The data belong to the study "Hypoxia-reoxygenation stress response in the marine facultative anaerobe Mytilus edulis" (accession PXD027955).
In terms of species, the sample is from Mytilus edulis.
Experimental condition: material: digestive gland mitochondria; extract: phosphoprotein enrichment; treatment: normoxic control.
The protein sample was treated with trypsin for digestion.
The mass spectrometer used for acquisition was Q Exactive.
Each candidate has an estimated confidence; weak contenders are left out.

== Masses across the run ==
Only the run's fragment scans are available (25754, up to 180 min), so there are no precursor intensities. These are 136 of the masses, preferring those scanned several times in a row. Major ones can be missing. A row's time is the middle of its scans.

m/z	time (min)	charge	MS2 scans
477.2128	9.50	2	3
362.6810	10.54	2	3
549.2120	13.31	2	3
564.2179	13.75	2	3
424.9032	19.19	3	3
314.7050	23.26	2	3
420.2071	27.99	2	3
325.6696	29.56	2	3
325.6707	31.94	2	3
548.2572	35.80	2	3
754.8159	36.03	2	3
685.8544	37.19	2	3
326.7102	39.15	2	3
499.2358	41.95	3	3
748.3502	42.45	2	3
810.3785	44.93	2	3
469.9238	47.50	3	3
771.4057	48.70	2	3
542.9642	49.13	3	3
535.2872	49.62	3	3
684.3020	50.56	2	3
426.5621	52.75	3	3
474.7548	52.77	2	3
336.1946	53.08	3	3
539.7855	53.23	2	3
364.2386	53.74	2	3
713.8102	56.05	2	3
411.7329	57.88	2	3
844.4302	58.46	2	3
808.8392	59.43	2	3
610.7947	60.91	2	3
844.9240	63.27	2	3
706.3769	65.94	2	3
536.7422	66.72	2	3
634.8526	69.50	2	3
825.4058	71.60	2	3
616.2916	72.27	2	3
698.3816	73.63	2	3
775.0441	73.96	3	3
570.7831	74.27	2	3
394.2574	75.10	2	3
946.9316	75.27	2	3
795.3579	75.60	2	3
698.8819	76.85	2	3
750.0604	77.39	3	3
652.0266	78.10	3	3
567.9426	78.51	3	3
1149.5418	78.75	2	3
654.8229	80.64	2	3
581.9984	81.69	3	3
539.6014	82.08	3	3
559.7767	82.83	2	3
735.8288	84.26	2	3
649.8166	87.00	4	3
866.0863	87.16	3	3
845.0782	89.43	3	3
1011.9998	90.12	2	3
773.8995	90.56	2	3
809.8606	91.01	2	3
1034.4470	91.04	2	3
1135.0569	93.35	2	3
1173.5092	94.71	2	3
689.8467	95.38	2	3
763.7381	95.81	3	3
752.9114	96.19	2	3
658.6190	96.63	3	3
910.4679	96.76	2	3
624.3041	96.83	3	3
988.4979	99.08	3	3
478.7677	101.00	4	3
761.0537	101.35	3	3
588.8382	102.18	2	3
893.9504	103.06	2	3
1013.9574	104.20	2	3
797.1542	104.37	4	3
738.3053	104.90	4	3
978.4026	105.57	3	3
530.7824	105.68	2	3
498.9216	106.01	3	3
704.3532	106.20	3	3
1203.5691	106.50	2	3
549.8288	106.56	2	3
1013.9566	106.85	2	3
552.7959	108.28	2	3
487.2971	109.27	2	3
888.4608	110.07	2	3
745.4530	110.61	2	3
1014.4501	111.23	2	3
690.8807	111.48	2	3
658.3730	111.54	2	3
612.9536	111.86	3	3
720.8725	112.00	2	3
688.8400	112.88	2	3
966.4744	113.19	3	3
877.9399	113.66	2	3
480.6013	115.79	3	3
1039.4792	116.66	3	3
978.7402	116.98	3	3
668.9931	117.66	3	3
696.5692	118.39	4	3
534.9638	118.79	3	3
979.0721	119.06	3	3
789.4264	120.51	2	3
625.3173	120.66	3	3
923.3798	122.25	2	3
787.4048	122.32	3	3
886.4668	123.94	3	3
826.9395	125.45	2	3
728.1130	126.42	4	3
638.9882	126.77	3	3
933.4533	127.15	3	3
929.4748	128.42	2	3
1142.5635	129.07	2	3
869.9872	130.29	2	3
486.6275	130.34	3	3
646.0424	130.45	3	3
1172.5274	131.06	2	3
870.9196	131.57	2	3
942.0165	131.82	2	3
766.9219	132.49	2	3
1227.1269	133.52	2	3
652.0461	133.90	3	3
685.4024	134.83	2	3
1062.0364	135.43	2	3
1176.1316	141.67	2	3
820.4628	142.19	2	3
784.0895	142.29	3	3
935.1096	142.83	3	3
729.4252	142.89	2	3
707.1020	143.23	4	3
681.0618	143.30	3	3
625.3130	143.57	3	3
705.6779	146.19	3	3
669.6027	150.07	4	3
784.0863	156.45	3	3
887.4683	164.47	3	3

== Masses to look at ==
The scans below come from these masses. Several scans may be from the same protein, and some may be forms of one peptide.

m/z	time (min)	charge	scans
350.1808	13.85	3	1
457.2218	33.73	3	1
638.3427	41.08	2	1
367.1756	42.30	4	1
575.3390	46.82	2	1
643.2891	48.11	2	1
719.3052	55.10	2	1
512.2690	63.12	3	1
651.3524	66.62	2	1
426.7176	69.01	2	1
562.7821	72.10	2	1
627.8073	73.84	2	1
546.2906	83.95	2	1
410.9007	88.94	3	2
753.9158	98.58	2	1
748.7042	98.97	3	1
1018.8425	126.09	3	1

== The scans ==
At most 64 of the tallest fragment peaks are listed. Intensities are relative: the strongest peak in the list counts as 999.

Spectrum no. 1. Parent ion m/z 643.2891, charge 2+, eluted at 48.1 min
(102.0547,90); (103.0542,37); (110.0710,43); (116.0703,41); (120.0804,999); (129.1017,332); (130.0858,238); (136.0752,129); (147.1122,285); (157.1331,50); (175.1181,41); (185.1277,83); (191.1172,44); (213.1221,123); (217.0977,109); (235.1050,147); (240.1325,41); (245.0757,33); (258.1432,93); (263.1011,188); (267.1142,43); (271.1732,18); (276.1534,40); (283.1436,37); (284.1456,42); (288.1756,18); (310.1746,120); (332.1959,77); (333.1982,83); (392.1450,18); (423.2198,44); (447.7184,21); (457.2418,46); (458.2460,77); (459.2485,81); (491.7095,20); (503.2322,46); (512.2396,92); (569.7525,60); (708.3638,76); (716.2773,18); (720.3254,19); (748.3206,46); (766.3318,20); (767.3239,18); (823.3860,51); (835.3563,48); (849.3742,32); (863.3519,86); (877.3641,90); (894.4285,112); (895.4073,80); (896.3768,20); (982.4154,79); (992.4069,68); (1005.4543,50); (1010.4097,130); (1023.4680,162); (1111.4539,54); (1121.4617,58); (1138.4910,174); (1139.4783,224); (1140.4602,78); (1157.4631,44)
Assignments:
- y(1), 147.1122
- y(2), 276.1534
- y(3), 423.2198
- y(5), 708.3638
- y(6), 823.3860
- y(7), 894.4285
- y(7)++, 447.7184
- y(8), 1023.4680
- y(8)++, 512.2396
- y(9), 1138.4910
- y(9)++, 569.7525
- b(2), 263.1011
- b(3), 392.1450
- b(7), 863.3519
- b(8), 1010.4097
- y(1)-H2O, 129.1017
- y(1)-NH3, 130.0858
- y(2)-H2O, 258.1432
- y(8)-H2O, 1005.4543
- y(8)-H2O++, 503.2322
- b(8)-H2O, 992.4069
- b(9)-H2O, 1121.4617
- a(2), 235.1050
- a(7), 835.3563
- a(8), 982.4154
- int DE, 245.0757
- E immonium, 102.0547
- F immonium, 120.0804
Shortlist:
- FDEADREFEK | high
Protein: TOM70 (MEDL_47687, A0A8S3U2T2)

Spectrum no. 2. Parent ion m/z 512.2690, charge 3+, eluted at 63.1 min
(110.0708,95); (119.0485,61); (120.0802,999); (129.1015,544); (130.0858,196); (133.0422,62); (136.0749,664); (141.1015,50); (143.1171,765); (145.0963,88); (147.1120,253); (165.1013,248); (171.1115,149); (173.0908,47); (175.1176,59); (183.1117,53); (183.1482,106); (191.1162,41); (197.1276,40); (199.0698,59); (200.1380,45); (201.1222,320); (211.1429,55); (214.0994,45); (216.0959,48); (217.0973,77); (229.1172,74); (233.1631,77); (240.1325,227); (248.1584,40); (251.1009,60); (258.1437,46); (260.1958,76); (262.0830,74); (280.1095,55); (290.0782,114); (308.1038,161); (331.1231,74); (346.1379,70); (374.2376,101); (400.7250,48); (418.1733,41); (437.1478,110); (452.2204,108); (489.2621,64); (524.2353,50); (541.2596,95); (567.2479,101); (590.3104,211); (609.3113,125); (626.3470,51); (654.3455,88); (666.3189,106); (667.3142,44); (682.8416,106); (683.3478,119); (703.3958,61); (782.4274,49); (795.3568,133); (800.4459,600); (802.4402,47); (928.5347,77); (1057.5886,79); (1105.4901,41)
Assignments:
- y(1), 147.1120
- y(2), 260.1958
- y(3), 374.2376
- y(4), 489.2621
- y(5), 590.3104
- y(6), 703.3958
- y(7), 800.4459
- y(7)++, 400.7250
- y(8), 928.5347
- y(9), 1057.5886
- y(10)++, 609.3113
- y(11)++, 682.8416
- b(2), 171.1115
- y(1)-H2O, 129.1015
- y(1)-NH3, 130.0858
- y(7)-H2O, 782.4274
- a(2), 143.1171
- int PI-CO, 183.1482
- int PI, 211.1429
- int EK-H2O, 240.1325
- int EK, 258.1437
- int C[Carbamidomethyl]E-CO, 262.0830
- int FC[Carbamidomethyl]-CO, 280.1095
- int C[Carbamidomethyl]E, 290.0782
- int FC[Carbamidomethyl], 308.1038
- int TDN, 331.1231
- int C[Carbamidomethyl]EK, 418.1733
- int FC[Carbamidomethyl]E, 437.1478
- int PITDN, 541.2596
- int PITDNI, 654.3455
- F immonium, 120.0802
- C(cam) immonium, 133.0422
- y(11)++ 13C, 683.3478
Shortlist:
- AVFC[Carbamidomethyl]EKPITDNIK | high
Protein: IolG (MEDL_61643, A0A8S3V0P9)

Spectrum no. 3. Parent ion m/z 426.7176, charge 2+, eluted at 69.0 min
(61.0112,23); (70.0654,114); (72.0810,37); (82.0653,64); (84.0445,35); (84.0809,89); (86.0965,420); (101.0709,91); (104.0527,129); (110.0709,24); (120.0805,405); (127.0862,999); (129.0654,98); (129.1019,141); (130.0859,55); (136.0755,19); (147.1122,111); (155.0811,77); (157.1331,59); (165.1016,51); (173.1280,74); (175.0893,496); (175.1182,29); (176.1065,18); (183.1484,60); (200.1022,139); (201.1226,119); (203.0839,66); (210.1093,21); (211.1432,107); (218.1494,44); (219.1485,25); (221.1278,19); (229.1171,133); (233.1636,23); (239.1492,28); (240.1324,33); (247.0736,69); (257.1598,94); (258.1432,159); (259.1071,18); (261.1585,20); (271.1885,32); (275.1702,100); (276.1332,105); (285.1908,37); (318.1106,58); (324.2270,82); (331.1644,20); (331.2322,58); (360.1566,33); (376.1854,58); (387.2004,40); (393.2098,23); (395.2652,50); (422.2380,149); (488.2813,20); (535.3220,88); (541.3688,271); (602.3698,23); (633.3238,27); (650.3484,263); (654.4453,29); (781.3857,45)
Assignments:
- y(1), 147.1122
- y(2), 275.1702
- y(3), 422.2380
- y(4), 535.3220
- y(5), 650.3484
- y(6), 781.3857
- b(2), 203.0839
- b(3), 318.1106
- y(1)-H2O, 129.1019
- y(1)-NH3, 130.0859
- y(2)-H2O, 257.1598
- y(2)-NH3, 258.1432
- y(5)-NH3, 633.3238
- a(2), 175.0893
- int MDL, 360.1566
- int DLF, 376.1854
- Q-NH3 immonium, 84.0445
- K-NH3 immonium, 84.0809
- L/I immonium, 86.0965
- Q immonium, 101.0709
- M immonium, 104.0527
- F immonium, 120.0805
Shortlist:
- AMDLFQK | high
Protein: TOM70 (MEDL_47687, A0A8S3U2T2)

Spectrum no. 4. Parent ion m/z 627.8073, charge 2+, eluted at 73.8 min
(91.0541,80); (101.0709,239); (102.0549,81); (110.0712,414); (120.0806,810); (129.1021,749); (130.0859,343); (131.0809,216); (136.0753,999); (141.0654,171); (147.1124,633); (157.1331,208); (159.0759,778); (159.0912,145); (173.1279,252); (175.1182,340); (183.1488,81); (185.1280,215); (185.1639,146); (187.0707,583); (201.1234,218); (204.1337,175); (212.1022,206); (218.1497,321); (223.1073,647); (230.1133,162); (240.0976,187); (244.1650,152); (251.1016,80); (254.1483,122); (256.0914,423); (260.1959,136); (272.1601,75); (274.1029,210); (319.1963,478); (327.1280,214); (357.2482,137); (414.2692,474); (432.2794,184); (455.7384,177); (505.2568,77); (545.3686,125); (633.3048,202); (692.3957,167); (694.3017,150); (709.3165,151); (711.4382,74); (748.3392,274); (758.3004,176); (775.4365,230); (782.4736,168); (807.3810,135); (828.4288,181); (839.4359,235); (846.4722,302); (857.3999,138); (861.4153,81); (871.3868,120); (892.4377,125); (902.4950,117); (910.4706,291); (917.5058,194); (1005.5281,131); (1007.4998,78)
Assignments:
- y(1), 147.1124
- y(2), 218.1497
- y(3), 319.1963
- y(4), 432.2794
- y(5), 545.3686
- y(6), 692.3957
- y(7), 839.4359
- y(8), 910.4706
- y(8)++, 455.7384
- b(2), 187.0707
- b(3), 274.1029
- y(1)-H2O, 129.1021
- y(1)-NH3, 130.0859
- y(2)-NH3, 201.1234
- y(4)-H2O, 414.2692
- y(7)-CH4SO, 775.4365
- y(8)-CH4SO, 846.4722
- y(9)-CH4SO, 917.5058
- b(3)-H2O, 256.0914
- b(4)-H2O, 327.1280
- a(2), 159.0759
- int ASA-H2O, 212.1022
- int ASA, 230.1133
Shortlist:
- DASAAM[Oxidation]M[Oxidation]LLTAK | high
Protein: TROVE2 (MEDL_31790, A0A8S3SBJ0)

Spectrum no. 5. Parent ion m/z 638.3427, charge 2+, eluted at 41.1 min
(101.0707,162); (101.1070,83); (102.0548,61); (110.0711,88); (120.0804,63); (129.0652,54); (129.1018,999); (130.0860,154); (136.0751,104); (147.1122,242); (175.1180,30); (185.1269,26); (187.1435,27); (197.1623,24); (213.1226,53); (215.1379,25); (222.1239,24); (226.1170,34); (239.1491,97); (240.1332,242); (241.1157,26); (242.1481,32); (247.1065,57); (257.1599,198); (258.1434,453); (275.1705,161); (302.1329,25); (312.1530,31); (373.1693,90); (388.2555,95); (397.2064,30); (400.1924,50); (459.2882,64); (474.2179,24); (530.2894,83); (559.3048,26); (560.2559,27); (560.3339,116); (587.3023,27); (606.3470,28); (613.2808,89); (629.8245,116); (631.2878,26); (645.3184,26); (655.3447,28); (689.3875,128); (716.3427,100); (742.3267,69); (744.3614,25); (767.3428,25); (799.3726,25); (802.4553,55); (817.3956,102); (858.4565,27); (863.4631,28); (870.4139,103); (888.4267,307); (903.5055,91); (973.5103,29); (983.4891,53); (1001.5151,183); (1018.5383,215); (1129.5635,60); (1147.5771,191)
Assignments:
- y(1), 147.1122
- y(2), 275.1705
- y(3), 388.2555
- y(4), 459.2882
- y(5), 560.3339
- y(6), 689.3875
- y(7), 802.4553
- y(8), 903.5055
- y(9), 1018.5383
- y(10), 1147.5771
- b(2), 258.1434
- b(3), 373.1693
- b(4), 474.2179
- b(5), 587.3023
- b(6), 716.3427
- b(7), 817.3956
- b(8), 888.4267
- b(9), 1001.5151
- b(10), 1129.5635
- y(1)-H2O, 129.1018
- y(1)-NH3, 130.0860
- y(2)-H2O, 257.1599
- b(2)-H2O, 240.1332
- b(2)-NH3, 241.1157
- b(7)-H2O, 799.3726
- b(7)-H2O++, 400.1924
- b(8)-H2O, 870.4139
- b(9)-H2O, 983.4891
- a(1), 101.1070
- a(5), 559.3048
- a(9), 973.5103
- parent-NH3++, 629.8245
- int AI, 185.1269
- int TL-CO, 187.1435
- int TL, 215.1379
- int IQ, 242.1481
- int ETA, 302.1329
- Q immonium, 101.0707
- E immonium, 102.0548
Shortlist:
- KEDTLETAIQK | high
Protein: TROVE2 (MEDL_31790, A0A8S3SBJ0)

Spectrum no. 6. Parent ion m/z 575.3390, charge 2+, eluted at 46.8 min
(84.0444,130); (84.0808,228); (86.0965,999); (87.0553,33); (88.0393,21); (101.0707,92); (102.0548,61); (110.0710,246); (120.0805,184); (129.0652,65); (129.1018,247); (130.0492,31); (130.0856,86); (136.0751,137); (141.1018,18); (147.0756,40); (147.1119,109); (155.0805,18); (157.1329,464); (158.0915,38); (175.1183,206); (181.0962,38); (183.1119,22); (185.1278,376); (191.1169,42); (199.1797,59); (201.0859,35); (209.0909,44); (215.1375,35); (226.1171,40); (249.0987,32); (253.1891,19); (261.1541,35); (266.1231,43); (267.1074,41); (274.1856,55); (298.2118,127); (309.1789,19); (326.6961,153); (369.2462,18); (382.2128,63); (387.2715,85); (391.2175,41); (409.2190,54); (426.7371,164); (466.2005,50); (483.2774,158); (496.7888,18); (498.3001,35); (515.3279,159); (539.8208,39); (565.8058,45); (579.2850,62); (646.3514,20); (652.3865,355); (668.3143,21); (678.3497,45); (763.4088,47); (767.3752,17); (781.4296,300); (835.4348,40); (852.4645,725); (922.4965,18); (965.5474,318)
Assignments:
- y(1), 175.1183
- y(2), 274.1856
- y(3), 387.2715
- y(4), 515.3279
- y(5), 652.3865
- y(5)++, 326.6961
- y(6), 781.4296
- y(6)++, 391.2175
- y(7), 852.4645
- y(7)++, 426.7371
- y(8), 965.5474
- y(8)++, 483.2774
- y(9)++, 539.8208
- b(2), 185.1278
- b(3), 298.2118
- b(4), 369.2462
- b(7), 763.4088
- y(1)-NH3, 158.0915
- y(7)-NH3, 835.4348
- a(2), 157.1329
- int AE, 201.0859
- int EH-H2O, 249.0987
- int HQ, 266.1231
- int EH, 267.1074
- int AEHQ, 466.2005
- E-H2O immonium, 84.0444
- L/I immonium, 86.0965
- Q immonium, 101.0707
- E immonium, 102.0548
- H immonium, 110.0710
Shortlist:
- ALIAEHQLVR | high
Protein: TROVE2 (MEDL_31790, A0A8S3SBJ0)

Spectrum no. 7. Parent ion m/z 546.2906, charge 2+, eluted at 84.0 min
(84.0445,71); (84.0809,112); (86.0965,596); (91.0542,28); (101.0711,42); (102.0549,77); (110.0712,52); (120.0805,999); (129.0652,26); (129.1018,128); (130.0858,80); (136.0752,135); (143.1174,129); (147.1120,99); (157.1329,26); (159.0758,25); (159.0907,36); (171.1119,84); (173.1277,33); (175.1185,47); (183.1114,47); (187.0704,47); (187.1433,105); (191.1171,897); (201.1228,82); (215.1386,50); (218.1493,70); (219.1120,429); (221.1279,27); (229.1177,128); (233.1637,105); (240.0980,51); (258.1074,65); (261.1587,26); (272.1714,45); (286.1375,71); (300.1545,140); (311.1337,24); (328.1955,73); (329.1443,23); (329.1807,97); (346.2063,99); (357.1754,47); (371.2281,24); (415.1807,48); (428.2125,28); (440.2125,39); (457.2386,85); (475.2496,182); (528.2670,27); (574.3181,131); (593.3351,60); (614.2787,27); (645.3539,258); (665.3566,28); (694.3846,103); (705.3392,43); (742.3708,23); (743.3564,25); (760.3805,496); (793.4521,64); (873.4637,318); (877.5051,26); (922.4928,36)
Assignments:
- y(1), 147.1120
- y(2), 218.1493
- y(3), 346.2063
- y(4), 475.2496
- y(5), 574.3181
- y(6), 645.3539
- y(7), 760.3805
- y(8), 873.4637
- b(2), 219.1120
- y(1)-H2O, 129.1018
- y(1)-NH3, 130.0858
- y(2)-NH3, 201.1228
- y(3)-H2O, 328.1955
- y(3)-NH3, 329.1807
- y(4)-H2O, 457.2386
- y(7)-H2O, 742.3708
- y(7)-NH3, 743.3564
- a(2), 191.1171
- int AV-CO, 143.1174
- int DA-CO, 159.0758
- int AV, 171.1119
- int DA, 187.0704
- int LD, 229.1177
- int FL-CO, 233.1637
- int EQ-H2O, 240.0980
- int EQ, 258.1074
- int FL, 261.1587
- int DAV, 286.1375
- int LDA, 300.1545
- int EQA-H2O, 311.1337
- int EQA, 329.1443
- int VEQ, 357.1754
- int DAVE, 415.1807
- int AVEQ, 428.2125
- E-H2O immonium, 84.0445
- K-NH3 immonium, 84.0809
- L/I immonium, 86.0965
- Q immonium, 101.0711
- E immonium, 102.0549
- F immonium, 120.0805
Shortlist:
- AFLDAVEQAK | high
Protein: TROVE2 (MEDL_31790, A0A8S3SBJ0)

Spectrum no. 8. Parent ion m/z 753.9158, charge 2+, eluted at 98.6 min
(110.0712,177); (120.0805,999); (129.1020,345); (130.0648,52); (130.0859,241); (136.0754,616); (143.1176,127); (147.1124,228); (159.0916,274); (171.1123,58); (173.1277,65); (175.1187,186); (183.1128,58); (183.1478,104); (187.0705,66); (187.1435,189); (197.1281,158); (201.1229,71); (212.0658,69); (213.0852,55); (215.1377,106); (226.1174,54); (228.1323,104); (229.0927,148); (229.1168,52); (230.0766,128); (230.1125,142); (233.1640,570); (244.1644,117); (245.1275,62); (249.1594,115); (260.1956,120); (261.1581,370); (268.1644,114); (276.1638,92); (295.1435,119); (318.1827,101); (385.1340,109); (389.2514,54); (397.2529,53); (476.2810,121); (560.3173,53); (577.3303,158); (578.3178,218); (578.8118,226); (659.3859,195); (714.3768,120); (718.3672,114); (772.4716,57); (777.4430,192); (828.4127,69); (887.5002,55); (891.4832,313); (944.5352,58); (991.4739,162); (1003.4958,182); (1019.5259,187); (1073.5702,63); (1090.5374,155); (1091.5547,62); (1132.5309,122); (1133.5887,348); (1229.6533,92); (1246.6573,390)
Assignments:
- y(1), 175.1187
- y(2), 276.1638
- y(3), 389.2514
- y(4), 476.2810
- y(5), 577.3303
- y(7), 777.4430
- y(8), 891.4832
- y(10), 1133.5887
- y(11), 1246.6573
- b(2), 261.1581
- y(11)-NH3, 1229.6533
- a(2), 233.1640
- F immonium, 120.0805
Shortlist:
- FILNQNSLTSLTR | high
Protein: EF-hand domain-containing protein (MEDL_8617, A0A8S3QA27)

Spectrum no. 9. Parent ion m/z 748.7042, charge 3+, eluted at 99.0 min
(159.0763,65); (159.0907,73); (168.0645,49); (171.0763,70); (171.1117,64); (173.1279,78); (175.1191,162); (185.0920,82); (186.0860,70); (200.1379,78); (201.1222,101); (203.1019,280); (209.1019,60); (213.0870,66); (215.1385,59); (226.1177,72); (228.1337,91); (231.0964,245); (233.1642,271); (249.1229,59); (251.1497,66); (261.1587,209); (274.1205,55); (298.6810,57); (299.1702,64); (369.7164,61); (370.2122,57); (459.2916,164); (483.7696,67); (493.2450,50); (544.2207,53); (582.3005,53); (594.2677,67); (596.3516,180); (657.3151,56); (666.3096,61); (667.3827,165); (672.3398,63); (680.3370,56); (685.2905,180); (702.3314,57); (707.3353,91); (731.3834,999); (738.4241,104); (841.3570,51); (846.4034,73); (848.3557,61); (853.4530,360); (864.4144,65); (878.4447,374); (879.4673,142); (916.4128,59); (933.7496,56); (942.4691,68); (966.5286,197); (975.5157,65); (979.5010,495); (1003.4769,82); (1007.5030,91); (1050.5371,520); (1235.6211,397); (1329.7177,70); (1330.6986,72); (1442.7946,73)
Assignments:
- y(4), 459.2916
- y(5), 596.3516
- y(5)++, 298.6810
- y(6), 667.3827
- y(7), 738.4241
- y(7)++, 369.7164
- y(8), 853.4530
- y(9), 966.5286
- y(9)++, 483.7696
- y(12), 1329.7177
- y(13), 1442.7946
- y(18)++, 1007.5030
- b(2), 231.0964
- b(2)-H2O, 213.0870
- a(2), 203.1019
Shortlist:
- TESEM[Oxidation]AHLYSLLDAAHAQLK | fairly high
Protein: TOM70 (MEDL_47687, A0A8S3U2T2)

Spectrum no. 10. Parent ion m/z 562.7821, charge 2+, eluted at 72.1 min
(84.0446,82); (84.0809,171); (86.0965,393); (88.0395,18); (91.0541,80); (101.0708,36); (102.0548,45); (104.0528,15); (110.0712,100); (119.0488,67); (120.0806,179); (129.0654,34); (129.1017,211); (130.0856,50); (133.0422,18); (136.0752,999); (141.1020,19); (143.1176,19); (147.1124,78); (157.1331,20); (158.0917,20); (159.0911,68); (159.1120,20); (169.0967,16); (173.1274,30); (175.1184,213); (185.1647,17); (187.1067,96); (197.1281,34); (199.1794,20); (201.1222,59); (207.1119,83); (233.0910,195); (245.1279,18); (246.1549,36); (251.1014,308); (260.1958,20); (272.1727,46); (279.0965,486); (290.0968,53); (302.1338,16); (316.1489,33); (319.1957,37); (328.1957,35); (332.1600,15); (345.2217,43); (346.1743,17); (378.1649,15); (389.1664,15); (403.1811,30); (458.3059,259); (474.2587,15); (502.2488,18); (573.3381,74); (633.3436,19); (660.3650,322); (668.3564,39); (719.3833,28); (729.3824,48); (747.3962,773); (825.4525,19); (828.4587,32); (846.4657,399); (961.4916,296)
Assignments: none made
Shortlist: no peptide assigned

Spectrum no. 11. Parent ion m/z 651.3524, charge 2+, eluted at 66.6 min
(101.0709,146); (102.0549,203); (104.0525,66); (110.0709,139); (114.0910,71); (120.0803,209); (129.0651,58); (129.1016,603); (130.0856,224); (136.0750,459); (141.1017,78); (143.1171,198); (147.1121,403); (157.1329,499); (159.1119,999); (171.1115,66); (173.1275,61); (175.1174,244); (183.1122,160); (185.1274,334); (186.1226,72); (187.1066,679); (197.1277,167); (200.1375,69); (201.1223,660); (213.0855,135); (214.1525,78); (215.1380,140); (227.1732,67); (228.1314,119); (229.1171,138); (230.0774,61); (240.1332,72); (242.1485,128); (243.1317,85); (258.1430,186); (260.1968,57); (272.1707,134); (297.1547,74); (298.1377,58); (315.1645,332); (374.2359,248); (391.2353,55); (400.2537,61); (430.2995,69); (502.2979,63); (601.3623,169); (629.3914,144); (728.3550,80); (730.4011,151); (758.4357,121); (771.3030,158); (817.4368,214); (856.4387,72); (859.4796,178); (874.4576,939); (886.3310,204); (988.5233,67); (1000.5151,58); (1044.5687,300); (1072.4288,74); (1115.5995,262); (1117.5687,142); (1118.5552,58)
Assignments:
- y(1), 147.1121
- y(2), 260.1968
- y(3), 374.2359
- y(4), 502.2979
- y(5), 601.3623
- y(6), 730.4011
- y(7), 817.4368
- y(8), 874.4576
- y(10), 1044.5687
- y(11), 1115.5995
- b(2), 187.1066
- b(3), 258.1430
- b(4), 315.1645
- y(1)-H2O, 129.1016
- y(1)-NH3, 130.0856
- b(3)-H2O, 240.1332
- b(4)-H2O, 297.1547
- a(2), 159.1119
- int AG, 129.0651
- int VA-CO, 143.1171
- int VA, 171.1115
- int VQ-CO, 200.1375
- int EV-CO, 201.1223
- int VQ, 228.1314
- int EV, 229.1171
- int AGI, 242.1485
- Q immonium, 101.0709
- E immonium, 102.0549
Shortlist:
- SVAGIGSEVQNLK | fairly high
Protein: EF-hand domain-containing protein (MEDL_8617, A0A8S3QA27)

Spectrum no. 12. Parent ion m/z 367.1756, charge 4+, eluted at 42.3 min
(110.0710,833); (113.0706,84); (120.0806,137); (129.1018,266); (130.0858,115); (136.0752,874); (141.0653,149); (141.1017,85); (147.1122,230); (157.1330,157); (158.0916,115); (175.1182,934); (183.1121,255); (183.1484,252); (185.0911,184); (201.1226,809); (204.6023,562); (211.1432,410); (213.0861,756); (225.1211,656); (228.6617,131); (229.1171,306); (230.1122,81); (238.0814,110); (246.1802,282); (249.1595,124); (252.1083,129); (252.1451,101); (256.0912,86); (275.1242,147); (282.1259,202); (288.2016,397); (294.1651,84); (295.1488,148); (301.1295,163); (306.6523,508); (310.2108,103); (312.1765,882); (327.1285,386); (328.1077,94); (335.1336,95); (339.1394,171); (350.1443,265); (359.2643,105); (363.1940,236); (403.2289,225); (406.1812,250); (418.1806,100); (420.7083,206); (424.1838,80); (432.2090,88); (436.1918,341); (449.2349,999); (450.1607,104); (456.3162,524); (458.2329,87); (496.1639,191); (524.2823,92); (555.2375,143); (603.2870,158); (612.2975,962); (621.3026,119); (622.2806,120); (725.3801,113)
Assignments:
- y(1), 175.1182
- y(2), 312.1765
- y(3), 449.2349
- y(3)++, 225.1211
- y(4), 612.2975
- y(4)++, 306.6523
- y(5), 725.3801
- y(5)++, 363.1940
- y(6)++, 420.7083
- b(2), 229.1171
- b(5), 555.2375
- y(1)-NH3, 158.0916
- y(2)-H2O, 294.1651
- y(2)-NH3, 295.1488
- y(3)-NH3, 432.2090
- a(2), 201.1226
- int DP-CO, 185.0911
- int DP, 213.0861
- int HH, 275.1242
- int YH, 301.1295
- int PDN, 327.1285
- H immonium, 110.0710
- Y immonium, 136.0752
Shortlist:
- LDPDNADIYHHR | high
Protein: TOM70 (MEDL_47687, A0A8S3U2T2)

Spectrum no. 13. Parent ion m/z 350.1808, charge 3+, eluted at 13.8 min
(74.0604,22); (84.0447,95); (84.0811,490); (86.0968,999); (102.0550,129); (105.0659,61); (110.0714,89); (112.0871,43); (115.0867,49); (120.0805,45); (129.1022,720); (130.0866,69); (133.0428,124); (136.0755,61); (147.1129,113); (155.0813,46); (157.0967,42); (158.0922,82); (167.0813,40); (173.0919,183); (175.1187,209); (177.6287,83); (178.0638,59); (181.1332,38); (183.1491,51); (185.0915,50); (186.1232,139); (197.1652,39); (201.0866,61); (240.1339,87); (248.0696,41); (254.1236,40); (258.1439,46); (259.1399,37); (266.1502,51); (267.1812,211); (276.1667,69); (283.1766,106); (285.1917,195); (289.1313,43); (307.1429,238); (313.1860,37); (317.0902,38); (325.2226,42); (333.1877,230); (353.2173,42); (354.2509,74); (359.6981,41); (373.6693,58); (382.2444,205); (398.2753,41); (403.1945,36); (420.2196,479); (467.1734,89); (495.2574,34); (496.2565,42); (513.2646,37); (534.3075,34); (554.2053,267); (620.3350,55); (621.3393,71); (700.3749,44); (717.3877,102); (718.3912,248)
Assignments:
- y(1), 147.1129
- y(1)++, 74.0604
- y(2), 307.1429
- y(3), 467.1734
- y(4), 554.2053
- y(8)++, 496.2565
- b(2), 186.1232
- b(3), 285.1917
- b(4), 382.2444
- y(1)-H2O, 129.1022
- y(1)-NH3, 130.0866
- y(2)-H2O, 289.1313
- y(6)-H2O++, 373.6693
- b(3)-H2O, 267.1812
- a(4), 354.2509
- int KVP, 325.2226
- K-NH3 immonium, 84.0811
- L/I immonium, 86.0968
- C(cam) immonium, 133.0428
Shortlist:
- GKVPLSC[Carbamidomethyl]C[Carbamidomethyl]K | high
Protein: Tetraspanin (MEDL_24028, A0A8S3RYR7)

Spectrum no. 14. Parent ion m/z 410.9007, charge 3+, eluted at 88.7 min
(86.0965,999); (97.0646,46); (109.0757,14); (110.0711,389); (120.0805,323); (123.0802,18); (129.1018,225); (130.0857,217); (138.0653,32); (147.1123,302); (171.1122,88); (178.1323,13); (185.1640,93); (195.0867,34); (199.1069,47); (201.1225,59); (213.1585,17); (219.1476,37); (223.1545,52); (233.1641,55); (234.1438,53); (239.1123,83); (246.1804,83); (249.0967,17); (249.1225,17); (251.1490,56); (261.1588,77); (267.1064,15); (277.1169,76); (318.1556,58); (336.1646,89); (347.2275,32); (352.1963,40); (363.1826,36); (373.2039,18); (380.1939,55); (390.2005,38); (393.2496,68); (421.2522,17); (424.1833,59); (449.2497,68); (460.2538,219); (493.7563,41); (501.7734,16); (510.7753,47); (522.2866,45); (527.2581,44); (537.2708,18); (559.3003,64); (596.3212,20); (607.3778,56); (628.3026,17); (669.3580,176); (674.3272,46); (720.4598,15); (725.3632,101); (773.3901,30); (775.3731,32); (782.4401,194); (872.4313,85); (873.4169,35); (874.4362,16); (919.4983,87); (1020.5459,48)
Assignments:
- y(1), 147.1123
- y(2), 246.1804
- y(3), 393.2496
- y(4), 522.2866
- y(5), 669.3580
- y(6), 782.4401
- y(7), 919.4983
- y(7)++, 460.2538
- y(8), 1020.5459
- y(8)++, 510.7753
- y(9)++, 559.3003
- y(9)+++, 373.2039
- b(4), 449.2497
- y(1)-H2O, 129.1018
- y(1)-NH3, 130.0857
- y(8)-H2O++, 501.7734
- a(4), 421.2522
- int PT-CO, 171.1122
- int PT, 199.1069
- int HL-CO, 223.1545
- int LF-CO, 233.1641
- int TH, 239.1123
- int FE-CO, 249.1225
- int HL, 251.1490
- int LF, 261.1588
- int FE, 277.1169
- int PTH-H2O, 318.1556
- int PTH, 336.1646
- int THL, 352.1963
- int LFE, 390.2005
- int FEF, 424.1833
- int HLFE, 527.2581
- int LFEF, 537.2708
- int PTHLFE, 725.3632
- L/I immonium, 86.0965
- H immonium, 110.0711
- F immonium, 120.0805
Shortlist:
- IPTHLFEFVK | high
Protein: TROVE2 (MEDL_31790, A0A8S3SBJ0)

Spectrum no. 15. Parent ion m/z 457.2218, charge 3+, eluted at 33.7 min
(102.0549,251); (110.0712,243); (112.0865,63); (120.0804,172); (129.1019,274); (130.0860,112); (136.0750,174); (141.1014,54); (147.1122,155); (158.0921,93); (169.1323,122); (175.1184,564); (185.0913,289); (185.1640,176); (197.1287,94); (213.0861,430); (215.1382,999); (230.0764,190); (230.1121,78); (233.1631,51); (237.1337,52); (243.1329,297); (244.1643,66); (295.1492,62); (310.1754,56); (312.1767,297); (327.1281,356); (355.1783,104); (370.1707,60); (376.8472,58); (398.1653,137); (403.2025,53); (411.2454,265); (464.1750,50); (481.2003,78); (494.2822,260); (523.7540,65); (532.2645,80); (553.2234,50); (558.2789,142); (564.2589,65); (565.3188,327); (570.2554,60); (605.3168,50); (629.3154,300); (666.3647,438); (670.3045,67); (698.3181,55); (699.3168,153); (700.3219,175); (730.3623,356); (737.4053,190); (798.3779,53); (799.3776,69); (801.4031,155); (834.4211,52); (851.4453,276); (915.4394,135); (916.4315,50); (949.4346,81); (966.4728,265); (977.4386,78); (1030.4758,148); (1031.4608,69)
Assignments:
- y(1), 175.1184
- y(2), 312.1767
- y(3), 411.2454
- y(4), 558.2789
- y(5), 629.3154
- y(6), 730.3623
- y(7), 801.4031
- y(8), 915.4394
- y(9), 1030.4758
- y(10)++, 564.2589
- b(2), 243.1329
- y(1)-NH3, 158.0921
- y(2)-NH3, 295.1492
- y(4)-CH4SO, 494.2822
- y(5)-CH4SO, 565.3188
- y(6)-CH4SO, 666.3647
- y(7)-CH4SO, 737.4053
- y(8)-CH4SO, 851.4453
- y(9)-CH4SO, 966.4728
- y(10)-CH4SO++, 532.2645
- a(2), 215.1382
- int PDN, 327.1281
- int PDNA, 398.1653
- E immonium, 102.0549
- H immonium, 110.0712
- R-NH3 immonium, 112.0865
Shortlist:
- LEPDNATAM[Oxidation]VHR | high
Protein: TOM70 (MEDL_47687, A0A8S3U2T2)

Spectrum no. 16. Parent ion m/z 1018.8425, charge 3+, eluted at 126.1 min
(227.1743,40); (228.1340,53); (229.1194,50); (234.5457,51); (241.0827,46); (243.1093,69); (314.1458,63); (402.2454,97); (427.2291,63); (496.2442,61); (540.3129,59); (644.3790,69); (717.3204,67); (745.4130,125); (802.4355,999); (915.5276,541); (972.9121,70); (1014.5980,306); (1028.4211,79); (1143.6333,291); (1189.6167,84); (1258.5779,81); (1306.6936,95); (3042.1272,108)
Assignments:
- y(3), 402.2454
- y(5), 644.3790
- y(6), 745.4130
- y(7), 802.4355
- y(8), 915.5276
- y(9), 1014.5980
- y(10), 1143.6333
- y(11), 1306.6936
- b(2), 227.1743
- b(5), 540.3129
- int IN, 228.1340
- int ID, 229.1194
- int NQ, 243.1093
- int NQA, 314.1458
- int INQA, 427.2291
Shortlist:
- IINQAIDVDN[Deamidated]KC[Carbamidomethyl]EYAYEVLGTLEVQR | low
- IINQAIDVDNKC[Carbamidomethyl]EYAYEVLGTLEVQR selected as M+1 | low
Protein: TOM70 (MEDL_47687, A0A8S3U2T2)

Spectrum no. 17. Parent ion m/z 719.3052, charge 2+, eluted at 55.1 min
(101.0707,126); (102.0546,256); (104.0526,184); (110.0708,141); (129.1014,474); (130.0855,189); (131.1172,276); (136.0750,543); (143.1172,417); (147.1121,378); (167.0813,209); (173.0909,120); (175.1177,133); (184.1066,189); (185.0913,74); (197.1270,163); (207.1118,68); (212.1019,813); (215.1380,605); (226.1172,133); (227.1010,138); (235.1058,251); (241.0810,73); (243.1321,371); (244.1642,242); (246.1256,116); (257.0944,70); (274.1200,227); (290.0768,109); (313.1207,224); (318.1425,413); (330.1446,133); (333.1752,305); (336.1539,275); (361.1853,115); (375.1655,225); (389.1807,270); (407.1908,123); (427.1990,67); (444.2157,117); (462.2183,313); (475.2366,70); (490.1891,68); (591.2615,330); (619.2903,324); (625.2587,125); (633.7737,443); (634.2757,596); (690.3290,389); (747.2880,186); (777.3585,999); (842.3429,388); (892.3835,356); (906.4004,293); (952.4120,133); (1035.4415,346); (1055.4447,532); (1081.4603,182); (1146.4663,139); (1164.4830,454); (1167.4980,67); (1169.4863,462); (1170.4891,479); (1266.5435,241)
Assignments:
- y(1), 175.1177
- y(4), 475.2366
- y(6), 619.2903
- y(7), 690.3290
- y(8), 777.3585
- y(8)++, 389.1807
- y(9), 906.4004
- y(10), 1035.4415
- y(11), 1164.4830
- b(2), 274.1200
- y(11)-H2O, 1146.4663
- a(2), 246.1256
- a(3), 375.1655
- E immonium, 102.0546
Shortlist:
- LC[Carbamidomethyl]EEESAGSGWGR | high
Protein: TROVE2 (MEDL_31790, A0A8S3SBJ0)

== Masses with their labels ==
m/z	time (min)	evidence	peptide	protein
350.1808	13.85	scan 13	GKVPLSC[Carbamidomethyl]C[Carbamidomethyl]K	Tetraspanin (A0A8S3RYR7)
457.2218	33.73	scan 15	LEPDNATAM[Oxidation]VHR	TOM70 (A0A8S3U2T2)
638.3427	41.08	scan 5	KEDTLETAIQK	TROVE2 (A0A8S3SBJ0)
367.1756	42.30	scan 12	LDPDNADIYHHR	TOM70 (A0A8S3U2T2)
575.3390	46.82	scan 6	ALIAEHQLVR	TROVE2 (A0A8S3SBJ0)
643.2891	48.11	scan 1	FDEADREFEK	TOM70 (A0A8S3U2T2)
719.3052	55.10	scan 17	LC[Carbamidomethyl]EEESAGSGWGR	TROVE2 (A0A8S3SBJ0)
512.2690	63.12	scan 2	AVFC[Carbamidomethyl]EKPITDNIK	IolG (A0A8S3V0P9)
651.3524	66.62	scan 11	SVAGIGSEVQNLK	EF-hand domain-containing protein (A0A8S3QA27)
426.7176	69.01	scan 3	AMDLFQK	TOM70 (A0A8S3U2T2)
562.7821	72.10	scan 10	unknown	-
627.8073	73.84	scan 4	DASAAM[Oxidation]M[Oxidation]LLTAK	TROVE2 (A0A8S3SBJ0)
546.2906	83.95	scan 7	AFLDAVEQAK	TROVE2 (A0A8S3SBJ0)
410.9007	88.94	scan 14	IPTHLFEFVK	TROVE2 (A0A8S3SBJ0)
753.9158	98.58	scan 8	FILNQNSLTSLTR	EF-hand domain-containing protein (A0A8S3QA27)
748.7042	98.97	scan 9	TESEM[Oxidation]AHLYSLLDAAHAQLK	TOM70 (A0A8S3U2T2)
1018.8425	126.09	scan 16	IINQAIDVDN[Deamidated]KC[Carbamidomethyl]EYAYEVLGTLEVQR (uncertain)	TOM70 (A0A8S3U2T2)

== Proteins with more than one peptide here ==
- Scans 1, 3, 9, 12, 15 and 16: 6 peptides of TOM70 (MEDL_47687, A0A8S3U2T2). These scans cover residues 49-60, 293-302, 306-317, 334-359, 365-371 and 378-397 of its 415 residues.
- Scans 4, 5, 6, 7, 14 and 17: 6 peptides of TROVE2 (MEDL_31790, A0A8S3SBJ0). These scans cover residues 139-161, 243-252, 264-273, 413-424 and 445-455 of its 640 residues.
- Scans 8 and 11: 2 peptides of EF-hand domain-containing protein (MEDL_8617, A0A8S3QA27). These scans cover residues 196-208 and 430-442 of its 591 residues.